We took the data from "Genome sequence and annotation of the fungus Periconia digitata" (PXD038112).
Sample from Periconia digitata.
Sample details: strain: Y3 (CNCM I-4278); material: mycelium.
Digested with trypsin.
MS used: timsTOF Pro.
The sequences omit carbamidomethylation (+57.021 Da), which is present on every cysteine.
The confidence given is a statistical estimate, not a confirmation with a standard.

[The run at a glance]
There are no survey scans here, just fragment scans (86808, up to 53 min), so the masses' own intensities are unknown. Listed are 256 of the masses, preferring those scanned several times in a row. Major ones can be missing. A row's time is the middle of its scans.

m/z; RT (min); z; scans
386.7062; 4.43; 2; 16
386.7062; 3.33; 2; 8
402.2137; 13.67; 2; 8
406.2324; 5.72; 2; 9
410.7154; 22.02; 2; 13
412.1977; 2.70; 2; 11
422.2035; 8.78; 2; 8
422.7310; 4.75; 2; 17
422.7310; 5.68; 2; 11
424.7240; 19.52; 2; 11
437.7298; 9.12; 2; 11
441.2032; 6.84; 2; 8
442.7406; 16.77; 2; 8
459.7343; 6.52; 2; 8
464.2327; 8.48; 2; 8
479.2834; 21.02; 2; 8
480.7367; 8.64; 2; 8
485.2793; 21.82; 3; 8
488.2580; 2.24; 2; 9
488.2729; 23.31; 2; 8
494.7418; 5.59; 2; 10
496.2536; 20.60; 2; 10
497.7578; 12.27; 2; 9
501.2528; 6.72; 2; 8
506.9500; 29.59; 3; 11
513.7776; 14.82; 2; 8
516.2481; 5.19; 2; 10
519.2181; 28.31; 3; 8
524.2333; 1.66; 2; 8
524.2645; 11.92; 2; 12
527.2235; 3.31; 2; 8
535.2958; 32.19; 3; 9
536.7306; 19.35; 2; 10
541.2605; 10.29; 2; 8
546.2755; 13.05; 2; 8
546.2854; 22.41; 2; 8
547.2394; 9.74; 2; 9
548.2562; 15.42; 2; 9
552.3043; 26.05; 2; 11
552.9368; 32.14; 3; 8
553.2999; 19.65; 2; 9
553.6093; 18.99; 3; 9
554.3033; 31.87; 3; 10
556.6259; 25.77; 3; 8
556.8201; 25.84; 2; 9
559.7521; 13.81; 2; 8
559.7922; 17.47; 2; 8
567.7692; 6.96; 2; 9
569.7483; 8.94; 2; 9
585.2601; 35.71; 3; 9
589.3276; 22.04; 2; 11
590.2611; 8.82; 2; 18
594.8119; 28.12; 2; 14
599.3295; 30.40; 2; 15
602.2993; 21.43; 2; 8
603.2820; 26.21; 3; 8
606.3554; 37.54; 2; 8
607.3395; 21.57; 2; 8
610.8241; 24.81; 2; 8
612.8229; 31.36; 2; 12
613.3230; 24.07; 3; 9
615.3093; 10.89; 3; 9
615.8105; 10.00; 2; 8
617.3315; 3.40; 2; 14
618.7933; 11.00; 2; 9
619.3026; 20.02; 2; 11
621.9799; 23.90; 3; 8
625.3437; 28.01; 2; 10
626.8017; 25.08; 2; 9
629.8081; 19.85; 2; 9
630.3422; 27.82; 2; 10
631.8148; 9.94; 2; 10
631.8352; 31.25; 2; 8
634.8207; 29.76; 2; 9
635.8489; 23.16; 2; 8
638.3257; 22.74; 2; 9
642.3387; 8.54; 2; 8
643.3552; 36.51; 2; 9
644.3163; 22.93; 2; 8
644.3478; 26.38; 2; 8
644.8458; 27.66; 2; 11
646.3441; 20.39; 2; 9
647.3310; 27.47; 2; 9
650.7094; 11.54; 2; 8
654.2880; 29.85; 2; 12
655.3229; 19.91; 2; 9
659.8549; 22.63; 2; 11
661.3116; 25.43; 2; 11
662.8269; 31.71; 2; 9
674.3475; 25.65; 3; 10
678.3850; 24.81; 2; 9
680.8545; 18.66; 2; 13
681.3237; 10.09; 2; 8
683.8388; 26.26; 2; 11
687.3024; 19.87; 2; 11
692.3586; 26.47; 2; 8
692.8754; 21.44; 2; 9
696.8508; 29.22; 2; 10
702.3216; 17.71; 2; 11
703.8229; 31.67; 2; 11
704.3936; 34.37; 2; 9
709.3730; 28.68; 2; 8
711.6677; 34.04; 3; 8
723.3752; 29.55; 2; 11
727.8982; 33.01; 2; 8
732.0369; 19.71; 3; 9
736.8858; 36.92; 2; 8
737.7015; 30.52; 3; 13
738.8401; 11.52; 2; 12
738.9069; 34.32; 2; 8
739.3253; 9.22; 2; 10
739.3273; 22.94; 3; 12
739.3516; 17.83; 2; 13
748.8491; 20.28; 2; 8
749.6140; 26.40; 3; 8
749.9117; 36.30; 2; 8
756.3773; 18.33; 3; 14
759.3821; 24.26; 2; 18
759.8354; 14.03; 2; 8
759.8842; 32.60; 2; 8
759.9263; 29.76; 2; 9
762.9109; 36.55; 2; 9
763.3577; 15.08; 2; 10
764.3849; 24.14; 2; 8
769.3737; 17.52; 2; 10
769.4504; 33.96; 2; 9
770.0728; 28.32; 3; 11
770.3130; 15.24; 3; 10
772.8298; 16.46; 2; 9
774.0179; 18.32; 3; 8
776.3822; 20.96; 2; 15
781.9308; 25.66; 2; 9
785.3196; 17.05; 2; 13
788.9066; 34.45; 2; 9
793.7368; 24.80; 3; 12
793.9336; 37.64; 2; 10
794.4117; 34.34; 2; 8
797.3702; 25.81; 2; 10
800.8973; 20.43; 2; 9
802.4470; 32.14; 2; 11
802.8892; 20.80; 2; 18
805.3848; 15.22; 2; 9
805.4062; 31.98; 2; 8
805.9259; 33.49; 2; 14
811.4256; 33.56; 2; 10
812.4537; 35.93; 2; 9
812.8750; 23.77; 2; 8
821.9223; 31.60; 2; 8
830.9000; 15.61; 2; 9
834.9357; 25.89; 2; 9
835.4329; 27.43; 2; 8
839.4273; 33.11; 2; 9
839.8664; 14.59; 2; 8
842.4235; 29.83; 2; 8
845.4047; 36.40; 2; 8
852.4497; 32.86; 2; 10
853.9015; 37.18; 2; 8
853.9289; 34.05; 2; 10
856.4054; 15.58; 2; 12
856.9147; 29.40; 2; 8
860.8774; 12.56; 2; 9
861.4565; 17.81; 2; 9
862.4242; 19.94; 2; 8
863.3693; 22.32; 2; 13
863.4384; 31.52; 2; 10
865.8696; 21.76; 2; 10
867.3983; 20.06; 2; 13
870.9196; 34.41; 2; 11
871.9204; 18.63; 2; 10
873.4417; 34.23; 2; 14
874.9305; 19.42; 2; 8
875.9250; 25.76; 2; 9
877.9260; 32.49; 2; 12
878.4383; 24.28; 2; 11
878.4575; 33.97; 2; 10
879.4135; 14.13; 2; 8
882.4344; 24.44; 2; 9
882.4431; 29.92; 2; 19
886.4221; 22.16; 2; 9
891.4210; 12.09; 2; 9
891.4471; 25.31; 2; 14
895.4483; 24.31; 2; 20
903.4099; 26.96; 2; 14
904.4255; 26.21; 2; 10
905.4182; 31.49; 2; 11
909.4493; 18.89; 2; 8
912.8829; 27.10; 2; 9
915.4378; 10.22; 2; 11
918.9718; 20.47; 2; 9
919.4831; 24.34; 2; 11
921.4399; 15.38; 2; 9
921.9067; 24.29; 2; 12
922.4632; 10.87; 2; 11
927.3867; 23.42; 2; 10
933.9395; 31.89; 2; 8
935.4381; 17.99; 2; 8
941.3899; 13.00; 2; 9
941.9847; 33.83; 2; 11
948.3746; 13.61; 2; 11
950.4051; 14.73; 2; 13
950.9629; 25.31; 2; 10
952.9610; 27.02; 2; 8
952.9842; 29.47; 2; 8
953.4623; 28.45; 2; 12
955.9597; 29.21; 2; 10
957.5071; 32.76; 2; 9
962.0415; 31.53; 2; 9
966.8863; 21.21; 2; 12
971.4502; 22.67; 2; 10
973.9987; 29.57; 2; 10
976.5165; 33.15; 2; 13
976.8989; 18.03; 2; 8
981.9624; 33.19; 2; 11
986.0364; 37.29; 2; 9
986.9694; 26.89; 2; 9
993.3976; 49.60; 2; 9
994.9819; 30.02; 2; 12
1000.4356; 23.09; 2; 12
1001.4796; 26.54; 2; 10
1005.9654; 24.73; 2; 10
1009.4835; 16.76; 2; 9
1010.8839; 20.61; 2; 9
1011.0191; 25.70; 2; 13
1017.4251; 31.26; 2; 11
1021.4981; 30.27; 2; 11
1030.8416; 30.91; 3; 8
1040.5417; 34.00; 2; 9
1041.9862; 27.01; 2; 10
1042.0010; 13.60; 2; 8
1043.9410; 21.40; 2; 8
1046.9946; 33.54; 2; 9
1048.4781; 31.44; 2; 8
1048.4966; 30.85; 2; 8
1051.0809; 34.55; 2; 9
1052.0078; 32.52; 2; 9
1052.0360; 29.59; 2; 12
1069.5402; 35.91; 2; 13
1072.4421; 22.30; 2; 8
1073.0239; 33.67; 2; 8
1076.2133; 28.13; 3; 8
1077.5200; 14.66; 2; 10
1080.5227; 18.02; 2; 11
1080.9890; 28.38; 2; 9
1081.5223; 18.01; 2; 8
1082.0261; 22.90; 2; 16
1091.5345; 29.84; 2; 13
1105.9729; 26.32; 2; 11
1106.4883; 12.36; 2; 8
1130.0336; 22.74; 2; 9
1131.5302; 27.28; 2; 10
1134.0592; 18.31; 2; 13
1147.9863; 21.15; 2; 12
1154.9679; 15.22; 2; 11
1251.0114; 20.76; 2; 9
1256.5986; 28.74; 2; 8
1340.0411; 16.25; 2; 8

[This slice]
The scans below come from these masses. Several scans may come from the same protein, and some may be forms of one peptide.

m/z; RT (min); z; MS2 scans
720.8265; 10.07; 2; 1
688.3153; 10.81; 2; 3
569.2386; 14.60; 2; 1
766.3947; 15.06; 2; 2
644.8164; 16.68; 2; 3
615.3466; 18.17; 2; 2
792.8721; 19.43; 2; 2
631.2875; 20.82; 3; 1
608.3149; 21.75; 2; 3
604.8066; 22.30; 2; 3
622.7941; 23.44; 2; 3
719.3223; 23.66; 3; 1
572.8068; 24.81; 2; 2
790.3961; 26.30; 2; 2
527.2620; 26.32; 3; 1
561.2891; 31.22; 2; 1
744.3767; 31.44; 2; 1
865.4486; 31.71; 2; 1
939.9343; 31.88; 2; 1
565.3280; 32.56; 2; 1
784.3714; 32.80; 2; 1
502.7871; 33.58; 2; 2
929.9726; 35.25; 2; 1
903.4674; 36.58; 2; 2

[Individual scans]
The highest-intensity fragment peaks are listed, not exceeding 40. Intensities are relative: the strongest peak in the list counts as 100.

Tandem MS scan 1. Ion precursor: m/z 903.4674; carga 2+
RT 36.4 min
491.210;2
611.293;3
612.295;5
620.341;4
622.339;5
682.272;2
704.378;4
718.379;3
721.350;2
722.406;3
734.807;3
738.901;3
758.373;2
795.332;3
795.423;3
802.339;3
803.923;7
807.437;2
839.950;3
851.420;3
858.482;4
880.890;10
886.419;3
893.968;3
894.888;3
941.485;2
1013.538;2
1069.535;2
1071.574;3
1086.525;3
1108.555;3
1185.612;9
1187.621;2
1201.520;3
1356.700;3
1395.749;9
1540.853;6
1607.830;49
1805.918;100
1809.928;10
Fragment ions: y5 (611.29) | y6 +F (758.37) | y7 +Q (886.42) | y9 +SL (1086.53) | y10 +V (1185.61) | y12 +PI (1395.75) | y14(2+) +PN (803.92) | b9 (807.44) | y9-NH3 (1069.54) | y14-NH3(2+) (795.42)
Hits: {"AGAPNPIVSLQFYDVSK": "high, 90%"}

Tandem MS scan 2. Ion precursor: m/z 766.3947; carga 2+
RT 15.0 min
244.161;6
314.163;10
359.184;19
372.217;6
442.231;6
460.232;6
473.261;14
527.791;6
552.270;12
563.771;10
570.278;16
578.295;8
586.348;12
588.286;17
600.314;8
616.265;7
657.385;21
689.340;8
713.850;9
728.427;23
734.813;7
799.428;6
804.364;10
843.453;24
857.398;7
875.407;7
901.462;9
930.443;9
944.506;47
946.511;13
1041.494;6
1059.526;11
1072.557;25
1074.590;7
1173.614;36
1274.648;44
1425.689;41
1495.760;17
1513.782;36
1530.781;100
Fragment ions: y2 +PK (244.16) | y3 +Q (372.22) | y4 +T (473.26) | y5 +I (586.35) | y6 +A (657.39) | y7 +A (728.43) | y8 +D (843.45) | y9 +T (944.51) | y10 +Q (1072.56) | y11 +T (1173.61) | y12 +T (1274.65) | b4 (359.18) | b5 +T (460.23) | b6 +Q (588.29) | b7 +T (689.34) | b8 +D (804.36) | b9 +A (875.41) | b11 +AI (1059.53) | y11-H2O(2+) (578.30) | b5-H2O (442.23) | b6-H2O (570.28) | b9-H2O (857.40) | b11-H2O (1041.49)
Hits: {"ASVTTQTDAAITQPK": "very high, 99%"}

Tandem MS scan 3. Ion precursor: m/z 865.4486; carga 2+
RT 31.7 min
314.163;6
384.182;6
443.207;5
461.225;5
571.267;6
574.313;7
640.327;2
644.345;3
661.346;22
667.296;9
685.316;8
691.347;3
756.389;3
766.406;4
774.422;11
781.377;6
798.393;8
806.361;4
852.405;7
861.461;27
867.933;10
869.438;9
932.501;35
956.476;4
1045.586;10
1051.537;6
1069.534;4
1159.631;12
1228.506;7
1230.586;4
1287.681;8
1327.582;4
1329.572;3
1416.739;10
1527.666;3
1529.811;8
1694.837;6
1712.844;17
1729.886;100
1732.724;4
Fragment ions: y4 (461.23) | y5 +L (574.31) | y6 +S (661.35) | y7 +L (774.42) | y8 +S (861.46) | y9 +A (932.50) | y10 +L (1045.59) | y11 +N (1159.63) | y12 +Q (1287.68) | y12(2+) (644.35) | y13 +E (1416.74) | y14 +I (1529.81) | b3 +EAI (314.16) | b4 +E (443.21) | b5 +Q (571.27) | b6 +N (685.32) | b7 +L (798.39) | b8 +A (869.44) | b9 +S (956.48) | b10 +L (1069.53) | y14-H2O(2+) (756.39) | b6-H2O (667.30) | b7-NH3 (781.38) | b8-NH3 (852.41) | b10-H2O (1051.54) | p (1729.89)
Hits: {"EAIEQNLASLSLDAQK": "very high, 99%"}

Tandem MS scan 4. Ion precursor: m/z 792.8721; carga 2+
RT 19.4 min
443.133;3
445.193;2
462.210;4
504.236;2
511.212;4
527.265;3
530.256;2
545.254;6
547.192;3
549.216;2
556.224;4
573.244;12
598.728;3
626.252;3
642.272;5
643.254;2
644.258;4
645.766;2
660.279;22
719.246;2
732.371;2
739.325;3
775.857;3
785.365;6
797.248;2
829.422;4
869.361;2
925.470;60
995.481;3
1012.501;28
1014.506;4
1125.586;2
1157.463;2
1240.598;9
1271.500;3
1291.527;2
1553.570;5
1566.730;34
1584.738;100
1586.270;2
Fragment ions: y4 (504.24) | y8 (925.47) | y9 +S (1012.50) | y10 +I (1125.59) | y11 +D (1240.60) | b5 (573.24) | b6 +S (660.28) | y9-NH3 (995.48) | b4-NH3 (443.13) | b5-NH3 (556.22) | b6-H2O (642.27) | b6-NH3 (643.25) | b7-H2O (739.33) | a5 (545.25) | p (1584.74) | int(SEDI) (445.19)
Hits: {"QSEDISPPINEEAR": "high, 90%"}

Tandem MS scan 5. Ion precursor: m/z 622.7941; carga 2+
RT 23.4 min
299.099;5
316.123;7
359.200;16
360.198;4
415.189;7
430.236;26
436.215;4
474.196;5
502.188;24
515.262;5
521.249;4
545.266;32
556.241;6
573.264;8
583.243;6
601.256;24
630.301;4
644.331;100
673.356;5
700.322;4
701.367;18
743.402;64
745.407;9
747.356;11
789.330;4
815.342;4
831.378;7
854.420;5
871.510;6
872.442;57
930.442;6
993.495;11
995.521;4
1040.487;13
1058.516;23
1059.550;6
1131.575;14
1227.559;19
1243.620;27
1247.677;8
Fragment ions: y3 +PSR (359.20) | y4 +A (430.24) | y5 +D (545.27) | y6 +V (644.33) | y7 +V (743.40) | y8 +E (872.44) | y9 +W (1058.52) | b4 (502.19) | b5 +V (601.26) | b6 +V (700.32) | b7 +D (815.34) | y8-H2O (854.42) | y9-NH3(2+) (521.25) | b5-H2O (583.24) | a4 (474.20) | a5 (573.26)
Hits: {"GEWEVVDAPSR": "very high, 99%"}

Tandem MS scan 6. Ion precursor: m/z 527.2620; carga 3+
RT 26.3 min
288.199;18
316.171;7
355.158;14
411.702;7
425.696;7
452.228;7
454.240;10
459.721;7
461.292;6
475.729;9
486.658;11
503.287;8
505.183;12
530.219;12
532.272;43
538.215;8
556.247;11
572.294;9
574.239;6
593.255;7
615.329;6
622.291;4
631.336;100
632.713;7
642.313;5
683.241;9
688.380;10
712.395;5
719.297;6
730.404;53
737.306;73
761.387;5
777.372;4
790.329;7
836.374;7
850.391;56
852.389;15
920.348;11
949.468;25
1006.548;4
Fragment ions: y2 +IR (288.20) | y4 +ED (532.27) | y5 +V (631.34) | y5(2+) (316.17) | y6 +V (730.40) | y8 +YL (1006.55) | b6 (574.24) | b7 +Y (737.31) | b8 +L (850.39) | b8(2+) (425.70) | b9 +V (949.47) | y6-H2O (712.40) | b7-H2O (719.30)
Hits: {"GSADKDYLVVEDIR": "high, 90%"}

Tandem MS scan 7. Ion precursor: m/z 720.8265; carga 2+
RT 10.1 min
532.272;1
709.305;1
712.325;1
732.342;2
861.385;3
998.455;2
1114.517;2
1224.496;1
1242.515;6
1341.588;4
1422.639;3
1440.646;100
Fragment ions: y4 (532.27) | y6 +AE (732.34) | y7 +E (861.39) | y8 +H (998.46) | y10 +ED (1242.52) | y11 +V (1341.59) | b6 (709.31) | y10-H2O (1224.50) | p-NH3(2+) (712.33) | p (1440.65)
Hits: {"VVEDHEAEEVER": "very high, 99%"}

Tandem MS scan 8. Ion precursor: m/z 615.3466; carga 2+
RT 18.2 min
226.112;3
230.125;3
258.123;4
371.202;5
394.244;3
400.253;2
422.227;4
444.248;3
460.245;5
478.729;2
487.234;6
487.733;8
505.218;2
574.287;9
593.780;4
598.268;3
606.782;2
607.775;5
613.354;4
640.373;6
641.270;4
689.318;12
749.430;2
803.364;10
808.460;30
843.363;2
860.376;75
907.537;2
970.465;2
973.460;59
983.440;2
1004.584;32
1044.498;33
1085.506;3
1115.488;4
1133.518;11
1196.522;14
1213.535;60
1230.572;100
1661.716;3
Fragment ions: y4 (444.25) | y6 +PV (640.37) | y8 +PA (808.46) | y9 +V (907.54) | y10 +P (1004.58)
Hits: {"PQPVPAPVPTAR": "high, 90%"}

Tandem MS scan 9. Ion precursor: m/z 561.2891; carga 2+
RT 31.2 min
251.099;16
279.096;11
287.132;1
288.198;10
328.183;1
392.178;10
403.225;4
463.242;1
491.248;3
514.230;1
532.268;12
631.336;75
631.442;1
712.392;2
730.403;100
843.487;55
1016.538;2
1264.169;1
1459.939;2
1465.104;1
Against scan 6, this peptide measures about 458.20 Da lighter. The peaks in common include scan 6's y2, y4, y5 and y6.
Fragment ions: y2 +IR (288.20) | y3 +D (403.23) | y4 +E (532.27) | y5 +V (631.34) | y6 +V (730.40) | y7 +L (843.49) | b2 +DY (279.10) | b3 +L (392.18) | b4 +V (491.25) | y6-H2O (712.39) | a2 (251.10) | int(VVE) (328.18)
Hits: {"DYLVVEDIR": "very high, 99%"}

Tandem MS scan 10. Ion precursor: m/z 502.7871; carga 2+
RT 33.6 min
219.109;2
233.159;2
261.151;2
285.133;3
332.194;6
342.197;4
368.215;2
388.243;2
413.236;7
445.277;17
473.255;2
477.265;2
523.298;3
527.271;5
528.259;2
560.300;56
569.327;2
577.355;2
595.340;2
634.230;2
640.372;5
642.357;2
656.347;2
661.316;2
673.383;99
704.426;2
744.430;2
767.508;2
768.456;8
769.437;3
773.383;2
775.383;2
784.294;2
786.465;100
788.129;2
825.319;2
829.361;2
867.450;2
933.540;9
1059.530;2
Fragment ions: y2 +NK (261.15) | y6 (673.38) | y7 +L (786.47) | y8 +F (933.54) | b2 +AF (219.11) | b3 +L (332.19) | b4 +L (445.28) | b5 +D (560.30) | b7 +AL (744.43) | y6-NH3 (656.35) | y7-H2O (768.46) | y7-NH3 (769.44) | int(LLD) (342.20) | int(LLDA) (413.24)
Hits: {"AFLLDALNK": "very high, 99%"}

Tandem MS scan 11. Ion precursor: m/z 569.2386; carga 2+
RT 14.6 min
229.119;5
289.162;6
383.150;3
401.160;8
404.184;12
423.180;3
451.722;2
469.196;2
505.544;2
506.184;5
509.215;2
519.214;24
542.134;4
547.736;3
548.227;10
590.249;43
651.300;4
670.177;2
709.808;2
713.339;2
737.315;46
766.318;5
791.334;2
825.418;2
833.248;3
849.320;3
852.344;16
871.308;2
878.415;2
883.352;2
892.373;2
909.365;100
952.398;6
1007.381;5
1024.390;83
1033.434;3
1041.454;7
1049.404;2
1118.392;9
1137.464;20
Fragment ions: y2 +NR (289.16) | y3 +D (404.18) | y4 +D (519.21) | y5 +A (590.25) | y6 +F (737.32) | y7 +D (852.34) | y8 +G (909.37) | y9 +D (1024.39) | b2 +ID (229.12) | b4 +GD (401.16) | b5 +F (548.23) | b8 +ADD (849.32) | b4-H2O (383.15)
Hits: {"IDGDFADDNR": "very high, 99%"}

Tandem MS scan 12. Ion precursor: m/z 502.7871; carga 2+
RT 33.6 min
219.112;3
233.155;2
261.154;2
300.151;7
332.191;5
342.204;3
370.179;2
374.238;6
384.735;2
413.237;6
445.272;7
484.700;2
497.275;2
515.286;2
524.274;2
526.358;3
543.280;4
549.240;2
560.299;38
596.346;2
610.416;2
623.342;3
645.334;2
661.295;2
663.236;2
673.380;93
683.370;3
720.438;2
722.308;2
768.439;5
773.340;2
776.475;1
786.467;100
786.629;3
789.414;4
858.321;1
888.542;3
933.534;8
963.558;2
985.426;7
The same precursor as scan 10 and at about the same time. The peaks in common include that scan's b2, b3, b5, y2, y6, y7 and y8.
Fragment ions: y2 +NK (261.15) | y3 +L (374.24) | y4 +A (445.27) | y6 +LD (673.38) | y7 +L (786.47) | y8 +F (933.53) | b2 +AF (219.11) | b3 +L (332.19) | b5 +LD (560.30) | y5-NH3 (543.28) | y7-H2O(2+) (384.74) | int(LDA) (300.15) | int(LLDA) (413.24)
Hits: {"AFLLDALNK": "very high, 99%"}

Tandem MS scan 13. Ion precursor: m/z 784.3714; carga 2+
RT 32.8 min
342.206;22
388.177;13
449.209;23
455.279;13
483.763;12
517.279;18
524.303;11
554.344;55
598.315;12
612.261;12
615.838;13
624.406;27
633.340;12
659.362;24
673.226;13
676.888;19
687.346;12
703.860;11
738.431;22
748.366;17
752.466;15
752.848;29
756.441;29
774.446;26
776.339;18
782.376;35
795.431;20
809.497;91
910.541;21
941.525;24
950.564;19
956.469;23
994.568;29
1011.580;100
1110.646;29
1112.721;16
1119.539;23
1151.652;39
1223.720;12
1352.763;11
Fragment ions: y4 (517.28) | y8 (956.47) | y9 +Y (1119.54) | b4 (449.21) | b5 +Y (612.26)
Hits: {"DGYIYPDQVWPSK": "moderate, 65%"}

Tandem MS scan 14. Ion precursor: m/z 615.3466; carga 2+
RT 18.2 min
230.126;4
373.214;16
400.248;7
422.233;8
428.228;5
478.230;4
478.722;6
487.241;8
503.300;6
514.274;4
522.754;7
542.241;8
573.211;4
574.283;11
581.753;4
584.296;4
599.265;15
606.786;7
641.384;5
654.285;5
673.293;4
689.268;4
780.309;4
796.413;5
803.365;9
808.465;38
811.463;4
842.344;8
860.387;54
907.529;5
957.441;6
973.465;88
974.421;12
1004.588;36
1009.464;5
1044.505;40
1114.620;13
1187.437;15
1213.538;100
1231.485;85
The same precursor as scan 8 and at about the same time. Recurring here: that scan's y8, y9 and y10.
Fragment ions: y8 (808.47) | y9 +V (907.53) | y10 +P (1004.59) | b4 (422.23) | y11-H2O (1114.62)
Hits: {"PQPVPAPVPTAR": "high, 90%"}

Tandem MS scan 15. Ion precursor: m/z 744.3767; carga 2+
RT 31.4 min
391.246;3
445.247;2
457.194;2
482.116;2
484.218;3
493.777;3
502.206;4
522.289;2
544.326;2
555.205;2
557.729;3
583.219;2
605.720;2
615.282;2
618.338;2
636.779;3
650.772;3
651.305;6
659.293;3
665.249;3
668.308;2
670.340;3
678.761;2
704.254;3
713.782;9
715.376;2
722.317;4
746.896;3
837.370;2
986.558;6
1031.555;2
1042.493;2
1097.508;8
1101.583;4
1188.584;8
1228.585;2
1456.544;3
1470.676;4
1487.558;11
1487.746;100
Fragment ions: y7(2+) (445.25) | y8 +P (986.56) | y8(2+) (493.78) | y9 +D (1101.58) | b5 (502.21) | b8 +PHT (837.37) | b10 +FL (1097.51) | b11 +M (1228.59) | p (1487.75)
Hits: {"ADISDPHTFLMIK": "moderate, 80%"}

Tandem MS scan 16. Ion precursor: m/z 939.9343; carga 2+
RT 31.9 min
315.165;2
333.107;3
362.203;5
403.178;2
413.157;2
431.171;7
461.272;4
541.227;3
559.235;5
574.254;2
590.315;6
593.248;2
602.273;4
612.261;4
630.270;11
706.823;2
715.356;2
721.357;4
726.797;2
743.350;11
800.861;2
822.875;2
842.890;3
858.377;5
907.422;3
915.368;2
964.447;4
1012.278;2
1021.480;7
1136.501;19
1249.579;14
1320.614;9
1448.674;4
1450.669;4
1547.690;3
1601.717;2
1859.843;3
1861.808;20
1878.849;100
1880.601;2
Fragment ions: y3 +SQK (362.20) | y4 +V (461.27) | y5 +E (590.32) | y6 +M (721.36) | y7 +W (907.42) | y8 +G (964.45) | y9 +G (1021.48) | y10 +D (1136.50) | y11 +L (1249.58) | y12 +A (1320.61) | y13 +Q (1448.67) | b4 (431.17) | b5 +Q (559.24) | b6 +A (630.27) | b7 +L (743.35) | b8 +D (858.38) | y15-H2O(2+) (822.88) | b4-H2O (413.16) | b5-H2O (541.23) | b6-H2O (612.26) | a4 (403.18) | a6 (602.27) | a7 (715.36) | p (1878.85) | int(VSQ) (315.17)
Hits: {"SEDVQALDGGWMEVSQK": "high, 90%"}

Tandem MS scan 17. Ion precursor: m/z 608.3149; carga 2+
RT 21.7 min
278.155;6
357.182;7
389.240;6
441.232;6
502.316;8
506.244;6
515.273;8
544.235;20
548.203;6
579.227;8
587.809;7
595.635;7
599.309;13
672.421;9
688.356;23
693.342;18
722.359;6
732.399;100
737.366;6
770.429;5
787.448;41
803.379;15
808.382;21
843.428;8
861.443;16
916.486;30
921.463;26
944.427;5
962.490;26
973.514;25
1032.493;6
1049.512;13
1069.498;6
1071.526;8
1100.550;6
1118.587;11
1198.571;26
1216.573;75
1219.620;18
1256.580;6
Fragment ions: y3 +LEK (389.24) | y4 +L (502.32) | y6 +GL (672.42) | y7 +D (787.45) | y8 +E (916.49) | y9 +G (973.51) | b11 (1069.50) | y7-NH3 (770.43) | p-H2O(2+) (599.31)
Hits: {"GANGEDGLLLEK": "very high, 99%"}

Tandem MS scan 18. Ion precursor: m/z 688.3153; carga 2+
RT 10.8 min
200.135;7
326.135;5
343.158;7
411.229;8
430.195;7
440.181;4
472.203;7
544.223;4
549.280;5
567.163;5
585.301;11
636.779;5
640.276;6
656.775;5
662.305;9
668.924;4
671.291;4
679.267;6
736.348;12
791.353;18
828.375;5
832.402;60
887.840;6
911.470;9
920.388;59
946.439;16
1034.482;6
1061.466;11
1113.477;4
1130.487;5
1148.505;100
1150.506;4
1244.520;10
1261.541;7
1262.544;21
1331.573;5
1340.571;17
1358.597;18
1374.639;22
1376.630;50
Fragment ions: y6 (662.31) | y7 +E (791.35) | y8 +E (920.39) | y10 +DI (1148.51) | y11 +N (1262.54) | b3 +IND (343.16) | b7 (828.38) | y10-H2O (1130.49) | y11-H2O (1244.52) | b3-NH3 (326.14) | int(NDIE) (472.20)
Hits: {"INDIEENNDATK": "very high, 99%"}

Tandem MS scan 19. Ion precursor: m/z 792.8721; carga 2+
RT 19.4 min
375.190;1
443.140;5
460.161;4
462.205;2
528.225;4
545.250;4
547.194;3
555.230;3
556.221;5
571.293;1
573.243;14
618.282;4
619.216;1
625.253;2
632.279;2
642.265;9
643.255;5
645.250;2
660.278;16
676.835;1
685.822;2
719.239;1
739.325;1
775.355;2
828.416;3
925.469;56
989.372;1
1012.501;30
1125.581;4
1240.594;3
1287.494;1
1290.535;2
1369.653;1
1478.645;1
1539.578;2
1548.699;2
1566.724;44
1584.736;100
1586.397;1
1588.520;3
The same precursor as scan 4 and at about the same time. The peaks in common include scan 4's b5, b6, y8, y9, y10 and y11.
Fragment ions: y3 +EAR (375.19) | y5 +NE (618.28) | y7 +PI (828.42) | y8 +P (925.47) | y9 +S (1012.50) | y10 +I (1125.58) | y11 +D (1240.59) | y12 +E (1369.65) | b4 (460.16) | b5 +I (573.24) | b6 +S (660.28) | b4-NH3 (443.14) | b5-H2O (555.23) | b5-NH3 (556.22) | b6-H2O (642.27) | b6-NH3 (643.26) | b7-H2O (739.33) | a5 (545.25) | p (1584.74)
Hits: {"QSEDISPPINEEAR": "very high, 99%"}

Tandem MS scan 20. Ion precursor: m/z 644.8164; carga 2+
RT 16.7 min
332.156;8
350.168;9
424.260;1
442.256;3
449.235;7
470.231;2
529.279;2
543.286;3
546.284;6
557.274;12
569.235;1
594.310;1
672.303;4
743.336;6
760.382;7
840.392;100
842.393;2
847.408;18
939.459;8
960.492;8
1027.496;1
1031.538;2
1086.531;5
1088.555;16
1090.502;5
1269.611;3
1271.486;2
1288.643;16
Fragment ions: y5 (557.27) | y6 +D (672.30) | y7 +A (743.34) | y8 +P (840.39) | y9 +V (939.46) | y9(2+) (470.23) | y10 +F (1086.53) | b3 +TTF (350.17) | b4 +V (449.24) | b5 +P (546.28) | b3-H2O (332.16)
Hits: {"TTFVPADPNNGR": "very high, 99%"}

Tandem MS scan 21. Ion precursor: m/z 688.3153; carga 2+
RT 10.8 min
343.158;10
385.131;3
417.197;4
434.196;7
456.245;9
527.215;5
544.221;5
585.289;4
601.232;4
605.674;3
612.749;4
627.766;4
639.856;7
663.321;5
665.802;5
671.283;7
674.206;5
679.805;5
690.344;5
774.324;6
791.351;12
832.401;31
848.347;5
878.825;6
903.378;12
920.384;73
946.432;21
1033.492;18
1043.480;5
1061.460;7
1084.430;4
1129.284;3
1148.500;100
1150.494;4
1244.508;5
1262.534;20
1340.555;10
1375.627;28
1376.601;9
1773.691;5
Same precursor as scan 18 and at about the same time. Shared peaks include scan 18's b3, y7, y8, y10 and y11.
Fragment ions: y7 (791.35) | y8 +E (920.38) | y9 +I (1033.49) | y10 +D (1148.50) | y11 +N (1262.53) | b3 +IND (343.16) | b4 +I (456.25) | b5 +E (585.29) | y4-NH3 (417.20) | y7-NH3 (774.32) | y8-NH3 (903.38) | p-NH3(2+) (679.81) | p (1375.63)
Hits: {"INDIEENNDATK": "high, 90%"}

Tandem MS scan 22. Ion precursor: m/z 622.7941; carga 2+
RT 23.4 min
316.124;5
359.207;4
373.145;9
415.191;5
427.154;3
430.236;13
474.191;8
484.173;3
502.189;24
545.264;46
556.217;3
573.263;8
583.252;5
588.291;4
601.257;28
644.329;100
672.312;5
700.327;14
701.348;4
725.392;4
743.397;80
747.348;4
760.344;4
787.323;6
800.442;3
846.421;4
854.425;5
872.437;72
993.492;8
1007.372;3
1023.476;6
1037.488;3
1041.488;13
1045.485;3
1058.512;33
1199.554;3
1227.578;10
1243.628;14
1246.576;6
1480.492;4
The same precursor as scan 5 and at about the same time. Recurring here: scan 5's b6, y3, y4, y5, y6, y7, y8 and y9.
Fragment ions: y3 +PSR (359.21) | y4 +A (430.24) | y5 +D (545.26) | y6 +V (644.33) | y7 +V (743.40) | y8 +E (872.44) | y9 +W (1058.51) | b3 +GEW (373.15) | b4 +E (502.19) | b5 +V (601.26) | b6 +V (700.33) | y7-H2O (725.39) | y8-H2O (854.43) | y9-NH3 (1041.49) | b4-H2O (484.17) | b5-H2O (583.25) | a4 (474.19) | a5 (573.26) | int(EW) (316.12) | int(WEV) (415.19)
Hits: {"GEWEVVDAPSR": "very high, 99%"}

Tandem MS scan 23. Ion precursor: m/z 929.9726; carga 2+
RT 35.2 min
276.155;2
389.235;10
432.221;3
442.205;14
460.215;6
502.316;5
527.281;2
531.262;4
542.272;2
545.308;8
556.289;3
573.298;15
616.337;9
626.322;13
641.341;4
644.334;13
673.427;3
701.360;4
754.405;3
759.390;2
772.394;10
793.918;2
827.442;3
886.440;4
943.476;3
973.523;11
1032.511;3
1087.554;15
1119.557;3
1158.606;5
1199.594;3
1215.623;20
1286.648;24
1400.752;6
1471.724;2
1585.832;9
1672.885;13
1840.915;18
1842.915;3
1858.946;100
Relative to scan 17, the neutral mass is about 643.32 Da heavier. The peaks in common include scan 17's y3, y4 and y9.
Fragment ions: y2 +EK (276.16) | y3 +L (389.24) | y4 +L (502.32) | y9 (973.52) | y10 +N (1087.55) | y11 +A (1158.61) | y12 +G (1215.62) | y13 +A (1286.65) | y15 +WI (1585.83) | y16 +S (1672.89) | b4 (460.22) | b5 +I (573.30) | b6 +A (644.33) | b7 +G (701.36) | b8 +A (772.39) | b9 +N (886.44) | b10 +G (943.48) | b4-H2O (442.21) | b6-H2O (626.32) | a4 (432.22) | a5 (545.31) | p (1858.95)
Hits: {"SVSWIAGANGEDGLLLEK": "very high, 99%"}

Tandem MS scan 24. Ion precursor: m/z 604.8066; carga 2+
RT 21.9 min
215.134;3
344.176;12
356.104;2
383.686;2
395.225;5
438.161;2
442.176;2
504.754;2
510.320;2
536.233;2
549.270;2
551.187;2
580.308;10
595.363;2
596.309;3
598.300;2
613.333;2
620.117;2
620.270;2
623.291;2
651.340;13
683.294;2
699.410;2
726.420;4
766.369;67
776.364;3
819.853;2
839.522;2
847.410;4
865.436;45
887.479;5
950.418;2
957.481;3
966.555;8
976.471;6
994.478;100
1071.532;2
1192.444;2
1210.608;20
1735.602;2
Fragment ions: y3 +TFK (395.23) | y5 +GQ (580.31) | y6 +A (651.34) | y7 +D (766.37) | y7(2+) (383.69) | y8 +V (865.44) | y9 +E (994.48) | b2 +TL (215.13) | b3 +E (344.18) | y9-H2O (976.47)
Hits: {"TLEVDAGQTFK": "very high, 99%"}

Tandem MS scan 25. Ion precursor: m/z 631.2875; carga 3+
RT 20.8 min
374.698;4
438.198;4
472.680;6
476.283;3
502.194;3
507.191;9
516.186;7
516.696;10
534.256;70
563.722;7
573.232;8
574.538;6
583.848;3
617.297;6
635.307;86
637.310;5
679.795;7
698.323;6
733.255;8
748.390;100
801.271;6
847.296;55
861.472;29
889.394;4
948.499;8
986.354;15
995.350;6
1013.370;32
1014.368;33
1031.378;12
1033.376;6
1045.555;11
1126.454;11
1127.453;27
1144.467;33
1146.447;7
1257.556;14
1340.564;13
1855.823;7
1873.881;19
Fragment ions: y5 (534.26) | y6 +T (635.31) | y7 +I (748.39) | y7(2+) (374.70) | y8 +I (861.47) | y9 +S (948.50) | y10 +P (1045.56) | b6 (733.26) | b7 +N (847.30) | b8(2+) +P (472.68) | b9 +S (1031.38) | b9(2+) (516.19) | b10 +I (1144.47) | b11 +I (1257.56) | b12(2+) +T (679.80) | y6-H2O (617.30) | b9-H2O (1013.37) | b9-NH3 (1014.37) | b9-H2O(2+) (507.19) | b10-H2O (1126.45) | b10-NH3 (1127.45) | b10-H2O(2+) (563.72) | b12-H2O (1340.56)
Hits: {"EDHMYGNPSIITGSTNR": "high, 90%"}

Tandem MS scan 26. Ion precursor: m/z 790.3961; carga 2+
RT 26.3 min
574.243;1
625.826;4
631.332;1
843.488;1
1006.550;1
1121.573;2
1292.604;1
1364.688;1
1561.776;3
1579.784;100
Same neutral mass as scan 6, in a different charge state and at about the same time. Recurring here: that scan's b6, y5 and y8.
Fragment ions: y5 (631.33) | y7 +LV (843.49) | y8 +Y (1006.55) | y9 +D (1121.57) | y11 +DK (1364.69) | b6 (574.24) | b12 (1292.60) | p (1579.78)
Hits: {"GSADKDYLVVEDIR": "high, 90%"}

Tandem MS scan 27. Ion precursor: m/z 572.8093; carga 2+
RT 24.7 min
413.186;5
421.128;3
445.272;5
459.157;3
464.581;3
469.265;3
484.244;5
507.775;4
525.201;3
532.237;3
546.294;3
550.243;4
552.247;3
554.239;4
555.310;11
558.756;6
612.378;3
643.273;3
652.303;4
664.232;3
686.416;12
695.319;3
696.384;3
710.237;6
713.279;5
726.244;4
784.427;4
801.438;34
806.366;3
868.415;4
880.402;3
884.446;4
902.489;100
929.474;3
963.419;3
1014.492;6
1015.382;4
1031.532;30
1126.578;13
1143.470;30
Fragment ions: y4 (445.27) | y6 +LQ (686.42) | y7 +D (801.44) | y8 +T (902.49) | y9 +E (1031.53)
Hits: {"LETDLQNALK": "very high, 99%"}

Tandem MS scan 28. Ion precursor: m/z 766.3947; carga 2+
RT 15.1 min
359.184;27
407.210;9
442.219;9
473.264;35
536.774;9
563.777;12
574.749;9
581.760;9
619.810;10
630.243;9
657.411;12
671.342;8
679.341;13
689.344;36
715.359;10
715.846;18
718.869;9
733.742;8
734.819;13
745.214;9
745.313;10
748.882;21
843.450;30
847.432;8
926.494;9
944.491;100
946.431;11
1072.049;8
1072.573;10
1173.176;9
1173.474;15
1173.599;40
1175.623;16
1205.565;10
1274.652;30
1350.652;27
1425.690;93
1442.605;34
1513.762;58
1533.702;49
The same precursor as scan 2 and at about the same time. The peaks in common include that scan's b4, b7, y4, y8, y9, y10, y11 and y12.
Fragment ions: y4 (473.26) | y8 (843.45) | y9 +T (944.49) | y10 +Q (1072.57) | y10(2+) (536.77) | y11 +T (1173.60) | y12 +T (1274.65) | b4 (359.18) | b7 +TQT (689.34) | b10 +DAA (946.43) | y9-H2O (926.49) | b5-H2O (442.22) | b7-H2O (671.34)
Hits: {"ASVTTQTDAAITQPK": "very high, 99%"}

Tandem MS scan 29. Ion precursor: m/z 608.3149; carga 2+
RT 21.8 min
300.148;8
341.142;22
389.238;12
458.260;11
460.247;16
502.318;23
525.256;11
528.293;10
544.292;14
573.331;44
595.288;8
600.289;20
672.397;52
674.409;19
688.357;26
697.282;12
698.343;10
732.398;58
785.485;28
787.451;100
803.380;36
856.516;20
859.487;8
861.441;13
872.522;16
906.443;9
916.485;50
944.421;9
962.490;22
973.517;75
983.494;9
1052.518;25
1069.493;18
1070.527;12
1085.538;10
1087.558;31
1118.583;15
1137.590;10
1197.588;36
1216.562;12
The same precursor as scan 17 and at about the same time. Recurring here: that scan's y3, y4, y7, y8 and y9.
Fragment ions: y3 +LEK (389.24) | y4 +L (502.32) | y7 +DGL (787.45) | y8 +E (916.49) | y9 +G (973.52) | y10 +N (1087.56) | y10-NH3 (1070.53) | b8-NH3 (697.28)
Hits: {"GANGEDGLLLEK": "very high, 99%"}

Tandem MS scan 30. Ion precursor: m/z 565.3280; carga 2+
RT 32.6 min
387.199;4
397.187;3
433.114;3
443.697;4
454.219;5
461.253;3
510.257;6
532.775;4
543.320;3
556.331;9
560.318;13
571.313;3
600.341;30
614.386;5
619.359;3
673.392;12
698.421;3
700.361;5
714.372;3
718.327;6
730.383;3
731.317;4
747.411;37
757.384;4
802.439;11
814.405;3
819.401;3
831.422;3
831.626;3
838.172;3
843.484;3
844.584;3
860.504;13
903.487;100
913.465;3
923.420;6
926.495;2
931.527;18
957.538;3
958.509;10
Fragment ions: y4 (461.25) | y5 +V (560.32) | y6 +I (673.39) | y7 +E (802.44) | y8 +T (903.49) | p-H2O(2+) (556.33)
Hits: {"LITEIVWAGK": "moderate, 80%"}

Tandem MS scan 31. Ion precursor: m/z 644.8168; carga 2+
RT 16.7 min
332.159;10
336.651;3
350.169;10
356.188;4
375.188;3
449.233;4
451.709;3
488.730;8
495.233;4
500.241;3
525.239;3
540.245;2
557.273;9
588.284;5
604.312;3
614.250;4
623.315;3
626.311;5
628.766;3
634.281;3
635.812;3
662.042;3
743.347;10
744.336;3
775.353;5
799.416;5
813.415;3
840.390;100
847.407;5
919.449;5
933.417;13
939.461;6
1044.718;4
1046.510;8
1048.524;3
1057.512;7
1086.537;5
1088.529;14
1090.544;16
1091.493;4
Same precursor as scan 20 and at about the same time. The peaks in common include scan 20's b3, b4, y5, y7, y8, y9 and y10.
Fragment ions: y5 (557.27) | y6(2+) +D (336.65) | y7 +A (743.35) | y8 +P (840.39) | y9 +V (939.46) | y10 +F (1086.54) | b3 +TTF (350.17) | b4 +V (449.23) | b10 (1057.51) | y5-NH3 (540.25) | b3-H2O (332.16) | p-H2O(2+) (635.81)
Hits: {"TTFVPADPNNGR": "very high, 99%"}

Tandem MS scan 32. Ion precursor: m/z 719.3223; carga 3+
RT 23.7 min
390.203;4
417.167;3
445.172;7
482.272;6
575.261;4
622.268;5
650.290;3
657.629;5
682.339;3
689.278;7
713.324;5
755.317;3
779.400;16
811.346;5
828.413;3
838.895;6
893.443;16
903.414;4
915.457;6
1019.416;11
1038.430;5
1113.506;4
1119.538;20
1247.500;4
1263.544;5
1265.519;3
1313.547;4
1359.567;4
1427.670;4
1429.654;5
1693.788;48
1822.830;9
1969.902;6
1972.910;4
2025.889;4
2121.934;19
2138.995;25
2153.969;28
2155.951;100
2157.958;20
Fragment ions: y4 (482.27) | y6 +EA (682.34) | y7 +P (779.40) | y7(2+) (390.20) | y8 +N (893.44) | y10 +PE (1119.54) | y15 (1693.79) | y16 +E (1822.83) | y17 +F (1969.90) | b11 (1263.54) | b12(2+) +N (689.28) | y15-NH3(2+) (838.90) | y16-NH3(2+) (903.41) | b4-H2O (445.17) | b9-H2O (1019.42) | b12-H2O (1359.57) | p-H2O(3+) (713.32) | p (2155.95)
Hits: {"EGFEPDHPQPENPEAVHNL": "high, 90%"}

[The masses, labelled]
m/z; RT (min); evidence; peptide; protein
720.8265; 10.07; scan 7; VVEDHEAEEVER; DUF300-domain-containing protein (A0A9W4U8G9)
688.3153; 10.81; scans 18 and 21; INDIEENNDATK; INO80 complex subunit F domain-containing protein (A0A9W4XK36)
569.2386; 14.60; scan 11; IDGDFADDNR; dipeptidyl-peptidase IV (A0A9W4XEP5)
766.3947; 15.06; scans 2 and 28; ASVTTQTDAAITQPK; Uncharacterized protein (A0A9W4URQ4)
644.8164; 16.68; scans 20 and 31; TTFVPADPNNGR; dipeptidyl-peptidase IV (A0A9W4XEP5)
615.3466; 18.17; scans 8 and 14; PQPVPAPVPTAR; INO80 complex subunit F domain-containing protein (A0A9W4XK36)
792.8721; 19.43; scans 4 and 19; QSEDISPPINEEAR; DUF300-domain-containing protein (A0A9W4U8G9)
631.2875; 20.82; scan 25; EDHMYGNPSIITGSTNR; DUF300-domain-containing protein (A0A9W4U8G9)
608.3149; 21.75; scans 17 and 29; GANGEDGLLLEK; dipeptidyl-peptidase IV (A0A9W4XEP5)
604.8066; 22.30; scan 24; TLEVDAGQTFK; dipeptidyl-peptidase IV (A0A9W4XEP5)
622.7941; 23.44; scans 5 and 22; GEWEVVDAPSR; dipeptidyl-peptidase IV (A0A9W4XEP5)
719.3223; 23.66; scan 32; EGFEPDHPQPENPEAVHNL; DUF300-domain-containing protein (A0A9W4U8G9)
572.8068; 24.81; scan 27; LETDLQNALK; Uncharacterized protein (A0A9W4URQ4)
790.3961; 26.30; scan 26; GSADKDYLVVEDIR; dipeptidyl-peptidase IV (A0A9W4XEP5)
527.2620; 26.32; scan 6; GSADKDYLVVEDIR; dipeptidyl-peptidase IV (A0A9W4XEP5)
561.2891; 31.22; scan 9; DYLVVEDIR; dipeptidyl-peptidase IV (A0A9W4XEP5)
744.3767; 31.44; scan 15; ADISDPHTFLMIK (uncertain); DUF300-domain-containing protein (A0A9W4U8G9), if the peptide is right
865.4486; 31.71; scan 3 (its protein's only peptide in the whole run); EAIEQNLASLSLDAQK; Translation machinery-associated protein 22 (A0A9W4XQP9) (rests on one peptide)
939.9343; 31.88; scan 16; SEDVQALDGGWMEVSQK; dipeptidyl-peptidase IV (A0A9W4XEP5)
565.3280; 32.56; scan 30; LITEIVWAGK (uncertain); dipeptidyl-peptidase IV (A0A9W4XEP5), if the peptide is right
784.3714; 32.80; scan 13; DGYIYPDQVWPSK (uncertain); dipeptidyl-peptidase IV (A0A9W4XEP5), if the peptide is right
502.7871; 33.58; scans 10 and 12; AFLLDALNK; INO80 complex subunit F domain-containing protein (A0A9W4XK36)
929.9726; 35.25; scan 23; SVSWIAGANGEDGLLLEK; dipeptidyl-peptidase IV (A0A9W4XEP5)
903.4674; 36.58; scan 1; AGAPNPIVSLQFYDVSK; dipeptidyl-peptidase IV (A0A9W4XEP5)

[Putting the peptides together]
- Scans 1, 5, 6, 9, 11, 16, 17, 20, 22, 23, 24, 26, 29 and 31: 10 peptides of dipeptidyl-peptidase IV (PDIGIT_LOCUS2149, A0A9W4XEP5). These scans cover residues 162-193, 389-405, 413-422, 465-493, 527-537 and 765-775 of its 912 residues. Scans 13 and 30 may belong here too.
- Scans 2, 27 and 28: 2 peptides of Uncharacterized protein (PDIGIT_LOCUS14307, A0A9W4URQ4). These scans cover residues 264-273 and 350-364 of its 586 residues.
- Scans 4, 7, 19, 25 and 32: 4 peptides of DUF300-domain-containing protein (PDIGIT_LOCUS4298, A0A9W4U8G9). These scans cover residues 453-469, 544-555, 589-607 and 618-631 of its 667 residues. Scan 15 may belong here too.
- Scans 8, 10, 12, 14, 18 and 21: 3 peptides of INO80 complex subunit F domain-containing protein (PDIGIT_LOCUS7579, A0A9W4XK36). These scans cover residues 2-13, 39-50 and 68-76 of its 259 residues.